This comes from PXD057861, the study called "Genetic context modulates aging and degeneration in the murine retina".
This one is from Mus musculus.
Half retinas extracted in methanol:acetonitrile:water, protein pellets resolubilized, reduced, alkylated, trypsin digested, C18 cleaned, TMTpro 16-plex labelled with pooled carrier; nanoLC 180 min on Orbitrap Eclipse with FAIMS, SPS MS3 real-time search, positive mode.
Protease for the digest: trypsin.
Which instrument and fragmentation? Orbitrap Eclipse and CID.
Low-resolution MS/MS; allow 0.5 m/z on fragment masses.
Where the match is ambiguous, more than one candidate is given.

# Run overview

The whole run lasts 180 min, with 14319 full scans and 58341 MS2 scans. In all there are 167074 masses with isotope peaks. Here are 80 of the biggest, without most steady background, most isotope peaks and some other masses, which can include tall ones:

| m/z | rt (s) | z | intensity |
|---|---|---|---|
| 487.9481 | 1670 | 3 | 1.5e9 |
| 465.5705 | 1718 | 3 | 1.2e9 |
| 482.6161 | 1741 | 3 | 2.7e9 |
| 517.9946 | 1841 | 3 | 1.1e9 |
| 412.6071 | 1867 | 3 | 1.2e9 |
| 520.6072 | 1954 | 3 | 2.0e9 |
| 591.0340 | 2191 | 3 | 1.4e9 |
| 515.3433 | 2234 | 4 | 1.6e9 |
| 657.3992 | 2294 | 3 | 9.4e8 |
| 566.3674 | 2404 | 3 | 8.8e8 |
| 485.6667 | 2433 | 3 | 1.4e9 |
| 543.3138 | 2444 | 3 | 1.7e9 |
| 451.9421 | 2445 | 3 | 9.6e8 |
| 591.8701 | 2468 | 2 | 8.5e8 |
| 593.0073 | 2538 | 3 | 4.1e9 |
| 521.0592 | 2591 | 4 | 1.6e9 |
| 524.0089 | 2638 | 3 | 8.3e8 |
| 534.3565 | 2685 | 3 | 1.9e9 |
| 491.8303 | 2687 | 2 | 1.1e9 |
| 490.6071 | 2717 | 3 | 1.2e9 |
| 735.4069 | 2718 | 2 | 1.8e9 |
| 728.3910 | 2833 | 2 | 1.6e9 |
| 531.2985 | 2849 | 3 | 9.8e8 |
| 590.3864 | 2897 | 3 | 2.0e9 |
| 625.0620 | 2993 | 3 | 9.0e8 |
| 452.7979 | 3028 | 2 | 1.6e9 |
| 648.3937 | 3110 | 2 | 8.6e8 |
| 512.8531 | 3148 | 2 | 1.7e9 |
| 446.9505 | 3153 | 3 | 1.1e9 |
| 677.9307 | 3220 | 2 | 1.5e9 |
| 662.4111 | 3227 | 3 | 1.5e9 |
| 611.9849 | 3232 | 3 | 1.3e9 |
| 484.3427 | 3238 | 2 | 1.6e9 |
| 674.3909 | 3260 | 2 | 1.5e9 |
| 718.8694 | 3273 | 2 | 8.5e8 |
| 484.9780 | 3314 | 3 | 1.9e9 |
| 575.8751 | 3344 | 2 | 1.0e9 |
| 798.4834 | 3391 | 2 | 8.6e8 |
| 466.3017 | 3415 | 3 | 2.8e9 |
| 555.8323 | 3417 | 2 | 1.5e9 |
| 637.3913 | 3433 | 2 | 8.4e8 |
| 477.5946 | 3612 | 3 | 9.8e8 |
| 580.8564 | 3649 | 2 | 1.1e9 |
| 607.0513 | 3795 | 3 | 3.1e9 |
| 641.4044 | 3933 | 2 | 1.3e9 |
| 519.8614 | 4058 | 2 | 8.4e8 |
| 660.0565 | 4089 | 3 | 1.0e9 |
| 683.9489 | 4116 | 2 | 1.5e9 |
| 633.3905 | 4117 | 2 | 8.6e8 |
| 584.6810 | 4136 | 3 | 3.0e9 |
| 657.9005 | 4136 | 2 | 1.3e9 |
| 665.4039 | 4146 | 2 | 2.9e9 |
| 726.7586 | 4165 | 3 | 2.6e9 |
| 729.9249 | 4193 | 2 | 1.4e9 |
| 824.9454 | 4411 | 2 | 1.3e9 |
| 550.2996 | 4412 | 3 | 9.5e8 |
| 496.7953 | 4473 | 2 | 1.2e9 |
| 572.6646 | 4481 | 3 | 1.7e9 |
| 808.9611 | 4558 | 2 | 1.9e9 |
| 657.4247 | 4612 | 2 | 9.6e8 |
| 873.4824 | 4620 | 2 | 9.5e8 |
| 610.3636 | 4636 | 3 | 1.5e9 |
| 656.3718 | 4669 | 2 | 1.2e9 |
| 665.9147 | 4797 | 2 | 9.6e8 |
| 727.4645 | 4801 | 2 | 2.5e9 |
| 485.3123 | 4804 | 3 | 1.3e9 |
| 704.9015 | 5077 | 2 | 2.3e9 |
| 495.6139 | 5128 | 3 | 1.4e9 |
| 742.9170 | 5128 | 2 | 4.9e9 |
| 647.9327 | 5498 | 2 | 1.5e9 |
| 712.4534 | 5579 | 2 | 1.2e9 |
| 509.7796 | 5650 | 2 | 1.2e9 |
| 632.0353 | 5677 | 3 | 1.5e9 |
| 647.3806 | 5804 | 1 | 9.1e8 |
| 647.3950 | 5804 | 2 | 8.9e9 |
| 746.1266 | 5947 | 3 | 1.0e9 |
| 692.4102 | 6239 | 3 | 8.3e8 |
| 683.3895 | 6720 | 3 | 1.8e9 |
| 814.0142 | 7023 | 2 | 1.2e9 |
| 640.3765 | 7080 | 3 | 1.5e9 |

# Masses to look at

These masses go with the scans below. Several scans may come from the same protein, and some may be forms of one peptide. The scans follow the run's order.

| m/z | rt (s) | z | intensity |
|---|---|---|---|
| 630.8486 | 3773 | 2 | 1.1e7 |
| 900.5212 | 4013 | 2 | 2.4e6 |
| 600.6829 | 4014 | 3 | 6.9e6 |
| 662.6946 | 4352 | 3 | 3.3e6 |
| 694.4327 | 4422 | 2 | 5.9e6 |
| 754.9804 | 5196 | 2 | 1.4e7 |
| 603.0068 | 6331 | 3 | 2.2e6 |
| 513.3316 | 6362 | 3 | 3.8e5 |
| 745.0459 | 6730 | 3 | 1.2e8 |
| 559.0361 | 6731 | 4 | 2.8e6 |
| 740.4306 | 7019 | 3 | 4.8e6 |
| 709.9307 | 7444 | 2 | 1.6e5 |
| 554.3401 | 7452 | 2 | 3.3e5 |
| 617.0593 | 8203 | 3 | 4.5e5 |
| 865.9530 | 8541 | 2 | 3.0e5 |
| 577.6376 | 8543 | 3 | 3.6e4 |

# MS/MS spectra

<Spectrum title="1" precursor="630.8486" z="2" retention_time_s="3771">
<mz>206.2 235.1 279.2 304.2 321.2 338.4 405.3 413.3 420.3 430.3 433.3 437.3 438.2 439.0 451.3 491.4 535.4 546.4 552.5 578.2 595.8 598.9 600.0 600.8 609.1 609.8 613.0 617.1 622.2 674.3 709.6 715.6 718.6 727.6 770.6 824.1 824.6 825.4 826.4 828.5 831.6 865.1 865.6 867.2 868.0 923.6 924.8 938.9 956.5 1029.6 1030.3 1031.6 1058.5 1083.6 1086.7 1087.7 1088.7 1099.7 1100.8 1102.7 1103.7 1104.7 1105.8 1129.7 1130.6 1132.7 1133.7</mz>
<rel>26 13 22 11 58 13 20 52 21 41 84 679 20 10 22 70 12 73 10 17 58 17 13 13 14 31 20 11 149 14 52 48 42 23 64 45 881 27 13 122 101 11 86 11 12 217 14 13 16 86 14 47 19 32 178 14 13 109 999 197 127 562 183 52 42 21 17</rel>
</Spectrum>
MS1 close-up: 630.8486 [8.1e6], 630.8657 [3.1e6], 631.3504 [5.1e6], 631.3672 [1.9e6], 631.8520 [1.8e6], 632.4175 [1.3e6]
Explained peaks: y3 +VYR (437.3); y6 +IYD (828.5); b1 +[TMTpro]-Q (433.3); b2 +I (546.4); b3 +Y (709.6); b4 +D (824.6); b5 +V (923.6); b6 +Y (1086.7); y2-NH3 (321.2); y3-NH3 (420.3); prec-H2O++ (622.2); y3 iso1 (438.2); b4 iso1 (825.4); b5 iso1 (924.8); b6 iso1 (1087.7)
Putative peptide: [TMTpro]-QIYDVYR
Estimated confidence: near certain
Protein: Eukaryotic initiation factor 4A-III (Eif4a3, Q91VC3)

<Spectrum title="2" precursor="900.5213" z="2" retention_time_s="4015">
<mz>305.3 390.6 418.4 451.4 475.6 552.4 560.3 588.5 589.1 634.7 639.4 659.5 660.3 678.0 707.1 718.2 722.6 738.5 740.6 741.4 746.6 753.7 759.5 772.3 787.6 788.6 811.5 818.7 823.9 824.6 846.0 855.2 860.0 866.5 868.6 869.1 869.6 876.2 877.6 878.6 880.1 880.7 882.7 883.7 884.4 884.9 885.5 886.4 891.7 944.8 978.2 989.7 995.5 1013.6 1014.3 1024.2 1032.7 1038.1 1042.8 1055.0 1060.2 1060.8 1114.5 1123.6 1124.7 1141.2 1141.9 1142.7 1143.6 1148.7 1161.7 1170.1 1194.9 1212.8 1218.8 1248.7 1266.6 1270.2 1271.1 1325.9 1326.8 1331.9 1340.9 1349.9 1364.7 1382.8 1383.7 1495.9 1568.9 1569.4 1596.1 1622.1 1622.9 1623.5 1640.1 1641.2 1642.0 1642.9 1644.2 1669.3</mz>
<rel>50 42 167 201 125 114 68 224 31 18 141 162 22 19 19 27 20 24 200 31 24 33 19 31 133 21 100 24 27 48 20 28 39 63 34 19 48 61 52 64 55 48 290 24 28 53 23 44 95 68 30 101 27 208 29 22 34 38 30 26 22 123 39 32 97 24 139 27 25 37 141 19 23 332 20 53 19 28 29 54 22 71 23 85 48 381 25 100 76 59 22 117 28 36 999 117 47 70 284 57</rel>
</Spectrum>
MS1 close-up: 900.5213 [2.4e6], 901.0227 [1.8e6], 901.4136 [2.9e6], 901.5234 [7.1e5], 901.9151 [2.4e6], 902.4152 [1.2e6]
Explained peaks: y1 +K[TMTpro] (451.4); y2 +T (552.4); y3 +S (639.4); y4 +T (740.6); y5 +A (811.5); y7 +DS (1013.6); y8 +Q (1141.9); y9 +A (1212.8); y10 +L (1325.9); y11 +G (1382.8); b1 +[TMTpro]-L (418.4); b2 +G (475.6); b3 +L (588.5); b4 +A (659.5); b5 +Q (787.6); b7 +DS (989.7); b8 +A (1060.8); b9 +T (1161.7); b10 +S (1248.7); b11 +T (1349.9); y4-H2O (722.6); y7-H2O (995.5); y8-H2O (1123.6); y8-NH3 (1124.7); y9-H2O (1194.9); y11-H2O (1364.7); b8-H2O (1042.8); b11-H2O (1331.9); prec-H2O++ (891.7); b4 iso1 (660.3); y4 iso1 (741.4); b5 iso1 (788.6); y8 iso1 (1142.7); y10 iso1 (1326.8); y11 iso1 (1383.7)
Putative peptide: [TMTpro]-LGLAQDSATSTK[TMTpro]
Estimated confidence: near certain
Protein: 3-hydroxyisobutyrate dehydrogenase, mitochondrial (Hibadh, Q99L13)

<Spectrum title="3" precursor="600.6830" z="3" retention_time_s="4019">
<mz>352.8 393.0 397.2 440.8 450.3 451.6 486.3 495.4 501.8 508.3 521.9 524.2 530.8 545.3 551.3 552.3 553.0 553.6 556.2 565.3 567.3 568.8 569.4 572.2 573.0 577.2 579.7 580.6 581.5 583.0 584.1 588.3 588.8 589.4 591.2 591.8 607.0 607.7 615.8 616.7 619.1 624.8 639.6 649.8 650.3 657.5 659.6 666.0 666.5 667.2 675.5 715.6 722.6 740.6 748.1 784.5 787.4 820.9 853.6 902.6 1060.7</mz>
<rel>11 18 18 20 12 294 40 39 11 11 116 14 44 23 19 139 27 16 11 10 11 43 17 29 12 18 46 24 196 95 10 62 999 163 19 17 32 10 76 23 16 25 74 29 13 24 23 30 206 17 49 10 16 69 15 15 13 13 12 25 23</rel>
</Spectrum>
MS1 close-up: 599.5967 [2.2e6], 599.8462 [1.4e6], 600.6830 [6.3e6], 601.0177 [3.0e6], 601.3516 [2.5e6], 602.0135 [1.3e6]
The same neutral mass as scan 2, at another charge and at about the same time. Recurring here: that scan's b3, b4, b8, y1, y2, y3 and y4.
Explained peaks: y1 +K[TMTpro] (451.6); y2 +T (552.3); y3 +S (639.6); y4 +T (740.6); y9++ (607.0); b3 +[TMTpro]-LGL (588.8); b4 +A (659.6); b6 +QD (902.6); b7++ +S (495.4); b8 +A (1060.7); b9++ +T (581.5); b11++ +ST (675.5); b8-H2O++ (521.9); b11-H2O++ (666.5)
Putative peptide: [TMTpro]-LGLAQDSATSTK[TMTpro]
Estimated confidence: near certain
Protein: 3-hydroxyisobutyrate dehydrogenase, mitochondrial (Hibadh, Q99L13)

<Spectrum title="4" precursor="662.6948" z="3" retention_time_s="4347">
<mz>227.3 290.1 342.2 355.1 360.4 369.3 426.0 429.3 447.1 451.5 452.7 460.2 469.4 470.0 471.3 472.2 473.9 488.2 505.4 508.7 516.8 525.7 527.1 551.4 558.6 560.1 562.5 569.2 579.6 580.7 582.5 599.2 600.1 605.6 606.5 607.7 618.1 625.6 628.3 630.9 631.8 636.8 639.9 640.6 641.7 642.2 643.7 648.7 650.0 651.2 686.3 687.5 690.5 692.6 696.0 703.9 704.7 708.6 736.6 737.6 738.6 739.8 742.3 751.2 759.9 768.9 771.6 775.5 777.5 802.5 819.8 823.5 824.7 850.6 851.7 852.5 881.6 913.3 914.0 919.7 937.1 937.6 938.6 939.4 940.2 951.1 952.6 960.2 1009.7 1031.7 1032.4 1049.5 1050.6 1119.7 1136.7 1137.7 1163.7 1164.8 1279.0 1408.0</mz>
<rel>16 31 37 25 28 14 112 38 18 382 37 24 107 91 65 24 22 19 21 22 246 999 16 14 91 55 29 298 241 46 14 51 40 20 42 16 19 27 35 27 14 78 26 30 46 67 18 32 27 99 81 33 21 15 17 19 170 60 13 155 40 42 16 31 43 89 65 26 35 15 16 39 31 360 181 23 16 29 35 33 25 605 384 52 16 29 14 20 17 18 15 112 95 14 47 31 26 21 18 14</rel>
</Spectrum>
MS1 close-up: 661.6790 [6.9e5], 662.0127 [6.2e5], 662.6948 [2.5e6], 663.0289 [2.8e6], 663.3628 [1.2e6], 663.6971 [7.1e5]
Explained peaks: y1 +K[TMTpro] (451.5); y2 +Q (579.6); y3 +E (708.6); y4 +D (823.5); y6 +PE (1049.5); y6++ (525.7); y7 +S (1136.7); y7++ (569.2); y8++ +I (625.6); b2 +[TMTpro]-TV (505.4); b3 +T (606.5); b4 +M (737.6); b5 +I (850.6); b5++ (426.0); b6 +S (937.6); b6++ (469.4); b8 +PE (1163.7); b10++ +DE (704.7); y2-NH3 (562.5); y3-H2O (690.5); b6-H2O (919.7); b9-H2O++ (630.9); y1 iso1 (452.7); y2 iso1 (580.7); b3 iso1 (607.7); b4 iso1 (738.6); b5 iso1 (851.7); b6 iso1 (938.6); y6 iso1 (1050.6); y7 iso1 (1137.7); b8 iso1 (1164.8)
Putative peptide: [TMTpro]-TVTMISPEDEQK[TMTpro]
Estimated confidence: near certain
Protein: Uncharacterized protein KIAA0513 (Kiaa0513, Q8R0A7)

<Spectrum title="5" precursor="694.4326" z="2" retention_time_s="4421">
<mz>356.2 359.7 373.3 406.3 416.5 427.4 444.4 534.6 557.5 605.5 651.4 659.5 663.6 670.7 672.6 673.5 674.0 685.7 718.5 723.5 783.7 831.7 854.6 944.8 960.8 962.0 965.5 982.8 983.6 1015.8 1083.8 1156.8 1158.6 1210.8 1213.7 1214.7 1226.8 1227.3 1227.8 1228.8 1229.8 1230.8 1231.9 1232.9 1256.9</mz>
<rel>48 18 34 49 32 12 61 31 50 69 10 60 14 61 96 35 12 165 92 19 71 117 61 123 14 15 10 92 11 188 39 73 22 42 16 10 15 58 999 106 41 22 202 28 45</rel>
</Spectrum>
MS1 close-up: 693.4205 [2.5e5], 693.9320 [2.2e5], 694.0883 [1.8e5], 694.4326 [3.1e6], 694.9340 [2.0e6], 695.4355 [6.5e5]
Explained peaks: y3 +PTR (373.3); y4 +A (444.4); y5 +L (557.5); y7 +LI (783.7); y8 +A (854.6); y9 +Q (982.8); b1 +[TMTpro]-T (406.3); b2 +Q (534.6); b3 +A (605.5); b4 +L (718.5); b5 +I (831.7); b6 +L (944.8); b7 +A (1015.8); y3-NH3 (356.2); prec-H2O++ (685.7)
Putative peptide: [TMTpro]-TQALILAPTR
Estimated confidence: near certain
Protein: Eukaryotic initiation factor 4A-III (Eif4a3, Q91VC3)

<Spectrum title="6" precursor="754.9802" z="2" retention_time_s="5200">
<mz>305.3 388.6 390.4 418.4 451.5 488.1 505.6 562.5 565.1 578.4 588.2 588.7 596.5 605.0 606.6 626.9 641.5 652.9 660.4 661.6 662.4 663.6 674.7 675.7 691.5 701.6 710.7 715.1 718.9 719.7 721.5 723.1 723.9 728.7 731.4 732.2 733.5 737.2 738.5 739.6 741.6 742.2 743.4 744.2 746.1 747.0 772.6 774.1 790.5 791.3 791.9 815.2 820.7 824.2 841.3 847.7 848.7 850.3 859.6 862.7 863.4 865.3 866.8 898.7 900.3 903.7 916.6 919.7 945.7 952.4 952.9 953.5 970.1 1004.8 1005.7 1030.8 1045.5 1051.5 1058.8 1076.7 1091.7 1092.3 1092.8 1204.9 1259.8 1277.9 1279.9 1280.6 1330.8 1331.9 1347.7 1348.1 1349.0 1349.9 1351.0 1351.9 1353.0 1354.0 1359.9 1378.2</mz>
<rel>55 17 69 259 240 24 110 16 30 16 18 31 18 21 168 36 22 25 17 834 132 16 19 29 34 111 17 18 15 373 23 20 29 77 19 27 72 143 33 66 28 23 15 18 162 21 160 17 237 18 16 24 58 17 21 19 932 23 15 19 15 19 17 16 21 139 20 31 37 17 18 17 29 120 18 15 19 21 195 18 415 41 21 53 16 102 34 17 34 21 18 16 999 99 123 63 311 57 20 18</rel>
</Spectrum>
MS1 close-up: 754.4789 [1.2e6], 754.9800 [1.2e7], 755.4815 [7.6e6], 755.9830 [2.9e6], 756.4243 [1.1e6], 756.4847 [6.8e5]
Explained peaks: y1 +K[TMTpro] (451.5); y3 +PL (661.6); y4 +E (790.5); y5 +I (903.7); y6 +T (1004.8); y7 +S (1091.7); b1 +[TMTpro]-L (418.4); b2 +S (505.6); b3 +T (606.6); b4 +I (719.7); b5 +E (848.7); b6 +P (945.7); b7 +L (1058.8); y4-H2O (772.6); b4-H2O (701.6); a1 (390.4); a5 (820.7); prec-H2O++ (746.1); y3 iso1 (662.4); y4 iso1 (791.3); y6 iso1 (1005.7)
Putative peptide: [TMTpro]-LSTIEPLK[TMTpro]
Estimated confidence: likely
Competing matches: [TMTpro]-ISTLEPLK[TMTpro] - long shot
Protein: Acidic leucine-rich nuclear phosphoprotein 32 family member A (Anp32a, O35381) (or a close relative)

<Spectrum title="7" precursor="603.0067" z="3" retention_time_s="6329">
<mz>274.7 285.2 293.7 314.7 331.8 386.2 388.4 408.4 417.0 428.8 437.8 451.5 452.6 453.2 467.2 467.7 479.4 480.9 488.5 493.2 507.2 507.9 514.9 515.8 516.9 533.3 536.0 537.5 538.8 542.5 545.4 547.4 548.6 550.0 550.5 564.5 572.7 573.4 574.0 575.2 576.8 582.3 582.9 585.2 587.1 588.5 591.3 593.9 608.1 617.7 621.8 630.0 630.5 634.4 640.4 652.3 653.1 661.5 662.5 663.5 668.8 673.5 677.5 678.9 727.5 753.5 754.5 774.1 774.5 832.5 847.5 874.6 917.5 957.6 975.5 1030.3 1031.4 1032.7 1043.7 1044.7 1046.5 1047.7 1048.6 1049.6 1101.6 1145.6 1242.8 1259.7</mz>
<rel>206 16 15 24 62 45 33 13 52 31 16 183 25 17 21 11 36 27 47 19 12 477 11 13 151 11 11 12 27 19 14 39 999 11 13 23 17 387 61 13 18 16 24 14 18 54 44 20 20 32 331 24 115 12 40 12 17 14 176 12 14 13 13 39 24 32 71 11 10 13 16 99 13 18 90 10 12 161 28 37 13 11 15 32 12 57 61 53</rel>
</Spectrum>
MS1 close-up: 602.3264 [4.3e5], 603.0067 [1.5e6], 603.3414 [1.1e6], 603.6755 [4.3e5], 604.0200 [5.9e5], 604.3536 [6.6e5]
Explained peaks: nothing assigned
Putative peptide: unknown

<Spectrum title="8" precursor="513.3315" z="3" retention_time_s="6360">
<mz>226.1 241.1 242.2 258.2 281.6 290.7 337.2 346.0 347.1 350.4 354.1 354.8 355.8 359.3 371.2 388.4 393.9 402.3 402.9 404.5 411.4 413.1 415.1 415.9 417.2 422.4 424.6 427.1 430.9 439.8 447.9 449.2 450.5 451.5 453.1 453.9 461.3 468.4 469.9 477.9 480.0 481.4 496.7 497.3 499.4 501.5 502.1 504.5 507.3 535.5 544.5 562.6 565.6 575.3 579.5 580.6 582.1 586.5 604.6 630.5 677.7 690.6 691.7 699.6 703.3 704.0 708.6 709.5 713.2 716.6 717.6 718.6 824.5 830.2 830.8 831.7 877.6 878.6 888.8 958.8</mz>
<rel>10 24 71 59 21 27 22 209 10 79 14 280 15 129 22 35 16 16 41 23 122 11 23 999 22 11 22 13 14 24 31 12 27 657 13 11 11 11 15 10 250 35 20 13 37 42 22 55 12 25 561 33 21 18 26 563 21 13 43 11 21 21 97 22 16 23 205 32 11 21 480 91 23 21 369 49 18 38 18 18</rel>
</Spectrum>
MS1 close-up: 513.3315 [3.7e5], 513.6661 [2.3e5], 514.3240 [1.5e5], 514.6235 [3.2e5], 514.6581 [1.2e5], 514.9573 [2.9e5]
Explained peaks: y1 +K[TMTpro] (451.5); y2 +E (580.6); y3 +Q (708.6); y3++ (354.8); y4++ +L (411.4); b1 +[TMTpro]-V (404.5); b3 +LS (604.6); b4 +L (717.6); b4++ (359.3); b5 +L (830.8); b5++ (415.9); b6++ +Q (480.0); b7++ +E (544.5); y2-H2O (562.6); y3-H2O (690.6); y3-NH3 (691.7); b4-H2O (699.6); y3 iso1 (709.5); b4 iso1 (718.6); b5 iso1 (831.7)
Putative peptide: [TMTpro]-VLSLLQEK[TMTpro]
Estimated confidence: near certain
Protein: Monofunctional C1-tetrahydrofolate synthase, mitochondrial (Mthfd1l, Q3V3R1)

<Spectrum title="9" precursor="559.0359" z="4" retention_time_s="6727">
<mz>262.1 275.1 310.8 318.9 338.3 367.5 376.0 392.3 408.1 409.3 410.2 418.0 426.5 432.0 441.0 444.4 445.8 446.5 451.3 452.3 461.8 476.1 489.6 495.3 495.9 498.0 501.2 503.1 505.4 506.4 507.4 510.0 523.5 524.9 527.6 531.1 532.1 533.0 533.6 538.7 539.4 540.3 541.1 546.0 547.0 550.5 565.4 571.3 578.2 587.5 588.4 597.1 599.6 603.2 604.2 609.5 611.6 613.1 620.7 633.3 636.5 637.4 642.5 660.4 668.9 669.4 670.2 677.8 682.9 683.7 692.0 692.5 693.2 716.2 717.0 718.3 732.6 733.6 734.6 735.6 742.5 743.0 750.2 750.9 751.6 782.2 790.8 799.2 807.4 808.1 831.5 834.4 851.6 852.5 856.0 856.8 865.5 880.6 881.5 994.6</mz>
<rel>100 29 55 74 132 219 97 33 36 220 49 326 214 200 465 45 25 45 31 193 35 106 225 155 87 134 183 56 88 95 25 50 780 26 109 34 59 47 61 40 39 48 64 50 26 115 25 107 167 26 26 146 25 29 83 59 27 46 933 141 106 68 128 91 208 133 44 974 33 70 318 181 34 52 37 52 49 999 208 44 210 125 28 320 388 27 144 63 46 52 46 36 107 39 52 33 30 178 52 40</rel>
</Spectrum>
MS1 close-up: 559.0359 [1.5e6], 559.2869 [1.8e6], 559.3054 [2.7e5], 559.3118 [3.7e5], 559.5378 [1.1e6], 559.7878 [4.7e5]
Explained peaks: y2 +YR (338.3); y3 +A (409.3); y4 +N (523.5); y5 +L (636.5); y6++ +N (376.0); y7 +T (851.6); y7++ (426.5); y8++ +V (476.1); y10++ +C[Carbamidomethyl]E (620.7); y11++ +N (677.8); y12++ +F (750.9); b4 (733.6); b5 +F (880.6); b5++ (441.0); b6 +N (994.6); b8++ +C[Carbamidomethyl]E (642.5); b9++ +V (692.0); y4-NH3 (506.4); b2 or y4-H2O (505.4); y3 iso1 (410.2); y4-NH3 iso1 (507.4); b4 iso1 (734.6); y7 iso1 (852.5); b5 iso1 (881.5)
Putative peptide: [TMTpro]-SLDLFNC[Carbamidomethyl]EVTNLNAYR
Estimated confidence: near certain
Protein: Acidic leucine-rich nuclear phosphoprotein 32 family member A (Anp32a, O35381)

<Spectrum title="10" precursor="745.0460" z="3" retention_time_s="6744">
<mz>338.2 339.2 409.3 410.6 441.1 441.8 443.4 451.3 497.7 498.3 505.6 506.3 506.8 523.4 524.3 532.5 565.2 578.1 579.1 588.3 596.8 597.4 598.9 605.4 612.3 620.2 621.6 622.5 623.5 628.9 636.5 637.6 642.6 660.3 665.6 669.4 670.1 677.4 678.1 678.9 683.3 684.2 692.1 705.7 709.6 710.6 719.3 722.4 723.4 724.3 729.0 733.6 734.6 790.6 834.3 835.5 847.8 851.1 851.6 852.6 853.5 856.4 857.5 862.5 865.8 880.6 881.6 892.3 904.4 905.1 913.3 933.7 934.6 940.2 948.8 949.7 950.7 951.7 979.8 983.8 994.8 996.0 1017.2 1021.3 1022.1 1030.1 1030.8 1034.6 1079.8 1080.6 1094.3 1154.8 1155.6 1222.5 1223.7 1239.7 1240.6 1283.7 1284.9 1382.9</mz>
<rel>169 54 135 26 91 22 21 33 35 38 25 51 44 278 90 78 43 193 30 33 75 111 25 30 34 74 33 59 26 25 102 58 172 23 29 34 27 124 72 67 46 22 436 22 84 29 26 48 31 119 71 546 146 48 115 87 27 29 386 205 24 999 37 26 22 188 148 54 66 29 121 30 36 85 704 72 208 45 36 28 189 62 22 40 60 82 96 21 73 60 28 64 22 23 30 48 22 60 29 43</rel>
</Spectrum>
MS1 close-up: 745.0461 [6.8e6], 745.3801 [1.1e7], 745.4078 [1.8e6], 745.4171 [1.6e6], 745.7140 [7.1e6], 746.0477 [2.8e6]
Same neutral mass as scan 9, at another charge and at about the same time. Shared peaks include scan 9's b8++, b9++, y2, y3, y4, y5, y7 and y11++.
Explained peaks: y2 +YR (338.2); y3 +A (409.3); y4 +N (523.4); y5 +L (636.5); y7 +TN (851.6); y8 +V (950.7); y10 +C[Carbamidomethyl]E (1239.7); y11++ +N (677.4); b5 (880.6); b5++ (441.1); b6 +N (994.8); b7 +C[Carbamidomethyl] (1154.8); b7++ (578.1); b8 +E (1283.7); b8++ (642.6); b9 +V (1382.9); b9++ (692.1); b12++ +TNL (856.4); b13++ +N (913.3); b14++ +A (948.8); b15++ +Y (1030.1); b4 or b10-H2O++ (733.6); y4 iso1 (524.3); y7 iso1 (852.6); y8 iso1 (951.7); b6 iso1 (996.0); y10 iso1 (1240.6); b8 iso1 (1284.9)
Putative peptide: [TMTpro]-SLDLFNC[Carbamidomethyl]EVTNLNAYR
Estimated confidence: near certain
Protein: Acidic leucine-rich nuclear phosphoprotein 32 family member A (Anp32a, O35381)

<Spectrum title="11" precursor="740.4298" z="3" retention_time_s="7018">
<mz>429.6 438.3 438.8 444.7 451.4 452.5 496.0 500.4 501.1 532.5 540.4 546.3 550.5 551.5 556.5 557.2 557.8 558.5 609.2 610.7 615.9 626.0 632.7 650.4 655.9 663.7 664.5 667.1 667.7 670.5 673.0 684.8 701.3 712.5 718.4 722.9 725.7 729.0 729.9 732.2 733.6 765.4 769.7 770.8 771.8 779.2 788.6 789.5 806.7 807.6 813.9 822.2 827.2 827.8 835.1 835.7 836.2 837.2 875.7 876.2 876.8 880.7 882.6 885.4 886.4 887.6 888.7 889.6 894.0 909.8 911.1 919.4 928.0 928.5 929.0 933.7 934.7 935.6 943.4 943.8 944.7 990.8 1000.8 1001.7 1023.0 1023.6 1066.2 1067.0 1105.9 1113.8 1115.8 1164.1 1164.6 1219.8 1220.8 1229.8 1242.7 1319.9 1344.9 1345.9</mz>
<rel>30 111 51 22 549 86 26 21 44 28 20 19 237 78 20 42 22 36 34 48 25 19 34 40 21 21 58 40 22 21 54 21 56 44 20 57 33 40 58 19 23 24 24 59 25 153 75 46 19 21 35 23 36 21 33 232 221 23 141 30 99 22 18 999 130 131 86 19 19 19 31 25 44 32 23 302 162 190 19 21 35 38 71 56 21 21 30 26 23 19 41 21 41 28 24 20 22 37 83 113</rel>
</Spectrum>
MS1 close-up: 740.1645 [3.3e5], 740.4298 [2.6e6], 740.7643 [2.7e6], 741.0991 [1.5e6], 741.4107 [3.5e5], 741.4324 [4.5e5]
Explained peaks: y1 +K[TMTpro] (451.4); y2 +V (550.5); y3 +L (663.7); y5 +PD (875.7); y5++ (438.3); y8 +NDD (1219.8); y9++ +L (667.1); b5 (788.6); b6 +V (887.6); b7 +L (1000.8); b9 +ND (1229.8); b10 +D (1344.9); b12++ +PD (779.2); b13++ +L (835.7); b14++ +V (885.4); y2-H2O (532.5); y1 iso1 (452.5); y2 iso1 (551.5); b5 iso1 (789.5); b6 iso1 (888.7); b7 iso1 (1001.7); y8 iso1 (1220.8)
Putative peptide: [TMTpro]-LAGLEVLNDDPDLVK[TMTpro]
Estimated confidence: near certain
Protein: Tudor domain-containing protein 7 (Tdrd7, Q8K1H1)

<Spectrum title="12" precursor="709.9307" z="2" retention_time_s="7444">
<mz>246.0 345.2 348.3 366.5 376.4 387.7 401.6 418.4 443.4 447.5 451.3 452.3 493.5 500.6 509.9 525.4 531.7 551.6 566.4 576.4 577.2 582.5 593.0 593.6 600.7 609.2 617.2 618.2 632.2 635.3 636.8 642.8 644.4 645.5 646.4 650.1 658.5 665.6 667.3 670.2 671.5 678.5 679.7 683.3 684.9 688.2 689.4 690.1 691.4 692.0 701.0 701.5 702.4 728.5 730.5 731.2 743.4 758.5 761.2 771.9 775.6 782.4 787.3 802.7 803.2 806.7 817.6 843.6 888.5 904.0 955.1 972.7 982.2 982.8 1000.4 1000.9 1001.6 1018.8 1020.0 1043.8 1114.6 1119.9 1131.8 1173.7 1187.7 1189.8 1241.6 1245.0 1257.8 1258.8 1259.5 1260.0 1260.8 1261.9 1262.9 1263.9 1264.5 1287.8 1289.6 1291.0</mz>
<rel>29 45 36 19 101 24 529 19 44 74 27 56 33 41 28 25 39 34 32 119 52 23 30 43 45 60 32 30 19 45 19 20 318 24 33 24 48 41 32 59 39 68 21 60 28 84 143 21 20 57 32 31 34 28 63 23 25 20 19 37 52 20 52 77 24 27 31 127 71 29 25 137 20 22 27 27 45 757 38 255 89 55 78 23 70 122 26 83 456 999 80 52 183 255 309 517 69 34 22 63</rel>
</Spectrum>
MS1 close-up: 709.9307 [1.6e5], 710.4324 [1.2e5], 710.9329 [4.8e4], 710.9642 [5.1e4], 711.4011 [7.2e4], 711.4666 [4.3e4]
Explained peaks: y3 +LLR (401.6); y7 (843.6); y8 +E (972.7); y9 +A (1043.8); b1 +[TMTpro]-A (376.4); b2 +A (447.5); b3 +E (576.4); b4 +I (689.4); b5 +I (802.7); b7 +TD (1018.8); b8 +L (1131.8); b9 +L (1245.0); b4-H2O (671.5); a1 (348.3)
Putative peptide: [TMTpro]-AAEIITDLLR
Estimated confidence: near certain
Protein: Far upstream element-binding protein 1 (Fubp1, Q91WJ8)

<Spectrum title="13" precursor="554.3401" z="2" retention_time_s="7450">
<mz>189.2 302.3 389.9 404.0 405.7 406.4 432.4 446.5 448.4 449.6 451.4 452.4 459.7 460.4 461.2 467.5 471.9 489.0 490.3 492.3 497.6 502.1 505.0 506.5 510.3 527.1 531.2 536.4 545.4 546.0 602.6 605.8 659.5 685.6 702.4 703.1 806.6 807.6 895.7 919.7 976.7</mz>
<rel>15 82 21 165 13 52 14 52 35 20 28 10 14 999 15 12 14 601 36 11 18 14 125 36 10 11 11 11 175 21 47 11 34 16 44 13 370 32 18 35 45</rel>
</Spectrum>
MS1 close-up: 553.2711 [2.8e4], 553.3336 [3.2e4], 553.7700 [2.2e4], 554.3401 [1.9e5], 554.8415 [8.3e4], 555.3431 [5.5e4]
Explained peaks: y3 +IGL (302.3); y5 +GF (506.5); y7 +PV (702.4); b1 +[TMTpro]-T (406.4); b3 +PV (602.6); b4 +G (659.5); b5 +F (806.6); b6 +I (919.7); b7 +G (976.7); prec-H2O++ (545.4); b5 iso1 (807.6)
Putative peptide: [TMTpro]-TPVGFIGL
Estimated confidence: near certain
Protein: 3-hydroxyisobutyrate dehydrogenase, mitochondrial (Hibadh, Q99L13)

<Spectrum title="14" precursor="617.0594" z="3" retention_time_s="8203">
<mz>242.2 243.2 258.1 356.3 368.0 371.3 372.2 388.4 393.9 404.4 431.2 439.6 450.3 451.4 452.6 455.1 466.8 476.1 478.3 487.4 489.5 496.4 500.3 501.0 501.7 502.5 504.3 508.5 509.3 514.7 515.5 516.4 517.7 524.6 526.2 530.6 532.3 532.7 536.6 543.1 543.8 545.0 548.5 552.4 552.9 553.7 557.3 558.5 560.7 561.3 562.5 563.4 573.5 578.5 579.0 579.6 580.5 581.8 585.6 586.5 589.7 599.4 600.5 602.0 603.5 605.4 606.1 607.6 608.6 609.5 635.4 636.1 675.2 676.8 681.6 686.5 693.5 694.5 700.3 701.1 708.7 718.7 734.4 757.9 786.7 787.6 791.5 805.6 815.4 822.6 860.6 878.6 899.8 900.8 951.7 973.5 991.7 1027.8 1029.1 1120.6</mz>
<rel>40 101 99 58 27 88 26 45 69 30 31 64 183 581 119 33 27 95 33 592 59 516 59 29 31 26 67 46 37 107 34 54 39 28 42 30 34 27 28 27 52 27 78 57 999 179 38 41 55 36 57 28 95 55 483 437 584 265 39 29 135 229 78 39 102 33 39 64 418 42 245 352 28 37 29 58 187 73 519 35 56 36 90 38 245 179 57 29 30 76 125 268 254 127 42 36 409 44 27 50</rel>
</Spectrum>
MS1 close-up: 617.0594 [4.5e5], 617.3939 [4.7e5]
Explained peaks: y1 +K[TMTpro] (451.4); y2 +E (580.5); y3 +L (693.5); y4 +E (822.6); y5++ +Q (476.1); y7++ +VI (581.8); b1 +[TMTpro]-V (404.4); b5 (786.7); b6 +I (899.8); b6++ (450.3); b7 +Q (1027.8); b7++ (514.7); b8++ +E (579.0); b9++ +L (635.4); b10++ +E (700.3); y4-NH3 (805.6); a2 (489.5); y1 iso1 (452.6); y3 iso1 (694.5); b6 iso1 (900.8)
Putative peptide: [TMTpro]-VLLGVIQELEK[TMTpro]
Estimated confidence: near certain
Protein: Inhibitory synaptic factor 2A (Insyn2a, Q3USH1)

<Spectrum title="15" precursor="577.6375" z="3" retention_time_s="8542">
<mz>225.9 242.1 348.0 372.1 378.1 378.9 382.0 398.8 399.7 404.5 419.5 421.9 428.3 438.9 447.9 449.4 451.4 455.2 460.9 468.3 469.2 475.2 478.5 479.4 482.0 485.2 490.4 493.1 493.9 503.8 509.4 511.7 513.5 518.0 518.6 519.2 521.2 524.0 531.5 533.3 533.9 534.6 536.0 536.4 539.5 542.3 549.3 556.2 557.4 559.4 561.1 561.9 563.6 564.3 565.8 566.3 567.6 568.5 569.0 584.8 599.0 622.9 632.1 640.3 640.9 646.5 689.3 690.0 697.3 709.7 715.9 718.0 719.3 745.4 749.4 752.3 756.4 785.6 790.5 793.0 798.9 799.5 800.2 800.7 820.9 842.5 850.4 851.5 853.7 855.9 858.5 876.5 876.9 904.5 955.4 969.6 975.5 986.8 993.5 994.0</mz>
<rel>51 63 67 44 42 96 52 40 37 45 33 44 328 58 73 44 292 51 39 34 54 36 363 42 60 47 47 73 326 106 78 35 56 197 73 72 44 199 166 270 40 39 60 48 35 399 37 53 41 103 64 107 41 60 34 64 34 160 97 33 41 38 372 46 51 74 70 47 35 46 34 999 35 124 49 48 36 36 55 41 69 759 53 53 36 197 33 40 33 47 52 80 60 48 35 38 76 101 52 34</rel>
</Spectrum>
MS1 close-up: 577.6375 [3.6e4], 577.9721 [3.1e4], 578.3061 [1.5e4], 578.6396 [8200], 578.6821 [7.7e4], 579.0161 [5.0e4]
Explained peaks: y4 (469.2); y6 +YL (745.4); y7 +M (876.5); y8 +V (975.5); b2 +[TMTpro]-LL (531.5); b4++ +PQ (378.9); b5++ +V (428.3); b6 +M (986.8); b6++ (493.9); b8++ +YL (632.1); b10++ +DG (718.0); b11++ +Y (799.5); y5-H2O (564.3)
Putative peptide: [TMTpro]-LLPQVMYLDGYD
Estimated confidence: very likely
Protein: Acidic leucine-rich nuclear phosphoprotein 32 family member A (Anp32a, O35381)

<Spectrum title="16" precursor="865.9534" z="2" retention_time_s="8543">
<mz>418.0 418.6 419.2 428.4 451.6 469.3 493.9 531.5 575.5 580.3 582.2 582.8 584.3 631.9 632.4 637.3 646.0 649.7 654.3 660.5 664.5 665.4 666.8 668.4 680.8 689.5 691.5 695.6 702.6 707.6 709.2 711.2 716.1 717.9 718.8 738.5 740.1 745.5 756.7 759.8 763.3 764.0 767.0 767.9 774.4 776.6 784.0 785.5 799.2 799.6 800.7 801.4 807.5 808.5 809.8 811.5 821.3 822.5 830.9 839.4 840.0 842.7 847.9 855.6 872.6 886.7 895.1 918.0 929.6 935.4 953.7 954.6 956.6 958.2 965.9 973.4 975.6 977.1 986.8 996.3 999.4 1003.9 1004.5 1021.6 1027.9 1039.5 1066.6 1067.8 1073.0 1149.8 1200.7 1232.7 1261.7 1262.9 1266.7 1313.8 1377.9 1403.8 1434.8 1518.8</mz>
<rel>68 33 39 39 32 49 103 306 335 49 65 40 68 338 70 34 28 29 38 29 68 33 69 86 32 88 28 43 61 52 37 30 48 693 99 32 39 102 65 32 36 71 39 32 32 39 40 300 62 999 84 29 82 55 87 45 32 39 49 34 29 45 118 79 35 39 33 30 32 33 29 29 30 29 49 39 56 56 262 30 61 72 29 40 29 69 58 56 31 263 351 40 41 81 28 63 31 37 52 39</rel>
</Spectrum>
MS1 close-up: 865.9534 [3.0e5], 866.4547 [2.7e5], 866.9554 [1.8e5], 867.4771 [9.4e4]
The same neutral mass as scan 15, in a different charge state and at about the same time. The peaks in common include that scan's b2, b6, y4, y6 and y8.
Explained peaks: y4 (469.3); y6 +YL (745.5); y8 +VM (975.6); y10 +PQ (1200.7); y11 +L (1313.8); b1 +[TMTpro]-L (418.6); b2 +L (531.5); b4 +PQ (756.7); b6 +VM (986.8); b7 +Y (1149.8); b8 +L (1262.9); b9 +D (1377.9)
Putative peptide: [TMTpro]-LLPQVMYLDGYD
Estimated confidence: near certain
Protein: Acidic leucine-rich nuclear phosphoprotein 32 family member A (Anp32a, O35381)

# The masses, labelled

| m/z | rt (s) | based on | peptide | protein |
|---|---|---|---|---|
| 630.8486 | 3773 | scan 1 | [TMTpro]-QIYDVYR | Eif4a3 |
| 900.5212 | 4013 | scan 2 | [TMTpro]-LGLAQDSATSTK[TMTpro] | Hibadh |
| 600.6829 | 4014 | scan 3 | [TMTpro]-LGLAQDSATSTK[TMTpro] | Hibadh |
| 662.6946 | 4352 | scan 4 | [TMTpro]-TVTMISPEDEQK[TMTpro] | Kiaa0513 |
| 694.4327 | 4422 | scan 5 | [TMTpro]-TQALILAPTR | Eif4a3 |
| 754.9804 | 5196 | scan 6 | [TMTpro]-LSTIEPLK[TMTpro] (I or L uncertain) | Anp32a (or a close relative) |
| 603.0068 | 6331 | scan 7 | no label | - |
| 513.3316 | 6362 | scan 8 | [TMTpro]-VLSLLQEK[TMTpro] | Mthfd1l |
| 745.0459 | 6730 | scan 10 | [TMTpro]-SLDLFNC[Carbamidomethyl]EVTNLNAYR | Anp32a |
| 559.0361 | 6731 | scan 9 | [TMTpro]-SLDLFNC[Carbamidomethyl]EVTNLNAYR | Anp32a |
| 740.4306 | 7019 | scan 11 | [TMTpro]-LAGLEVLNDDPDLVK[TMTpro] | Tdrd7 |
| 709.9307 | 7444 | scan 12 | [TMTpro]-AAEIITDLLR | Fubp1 |
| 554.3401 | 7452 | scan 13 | [TMTpro]-TPVGFIGL | Hibadh |
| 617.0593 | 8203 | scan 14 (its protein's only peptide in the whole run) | [TMTpro]-VLLGVIQELEK[TMTpro] | Insyn2a (rests on one peptide) |
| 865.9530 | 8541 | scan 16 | [TMTpro]-LLPQVMYLDGYD | Anp32a |
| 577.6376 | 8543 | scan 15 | [TMTpro]-LLPQVMYLDGYD | Anp32a |

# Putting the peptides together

- Scans 1 and 5: 2 peptides of Eukaryotic initiation factor 4A-III (Eif4a3, Q91VC3). These scans cover residues 107-116 and 200-206 of its 411 residues.
- Scans 2, 3 and 13: 2 peptides of 3-hydroxyisobutyrate dehydrogenase, mitochondrial (Hibadh, Q99L13). These scans cover residues 39-46 and 285-296 of its 335 residues.
- Scans 6, 9, 10, 15 and 16: 3 peptides of Acidic leucine-rich nuclear phosphoprotein 32 family member A (Anp32a, O35381). These scans cover residues 103-110, 117-132 and 138-149 of its 247 residues. 1 of the peptides could also come from a close relative.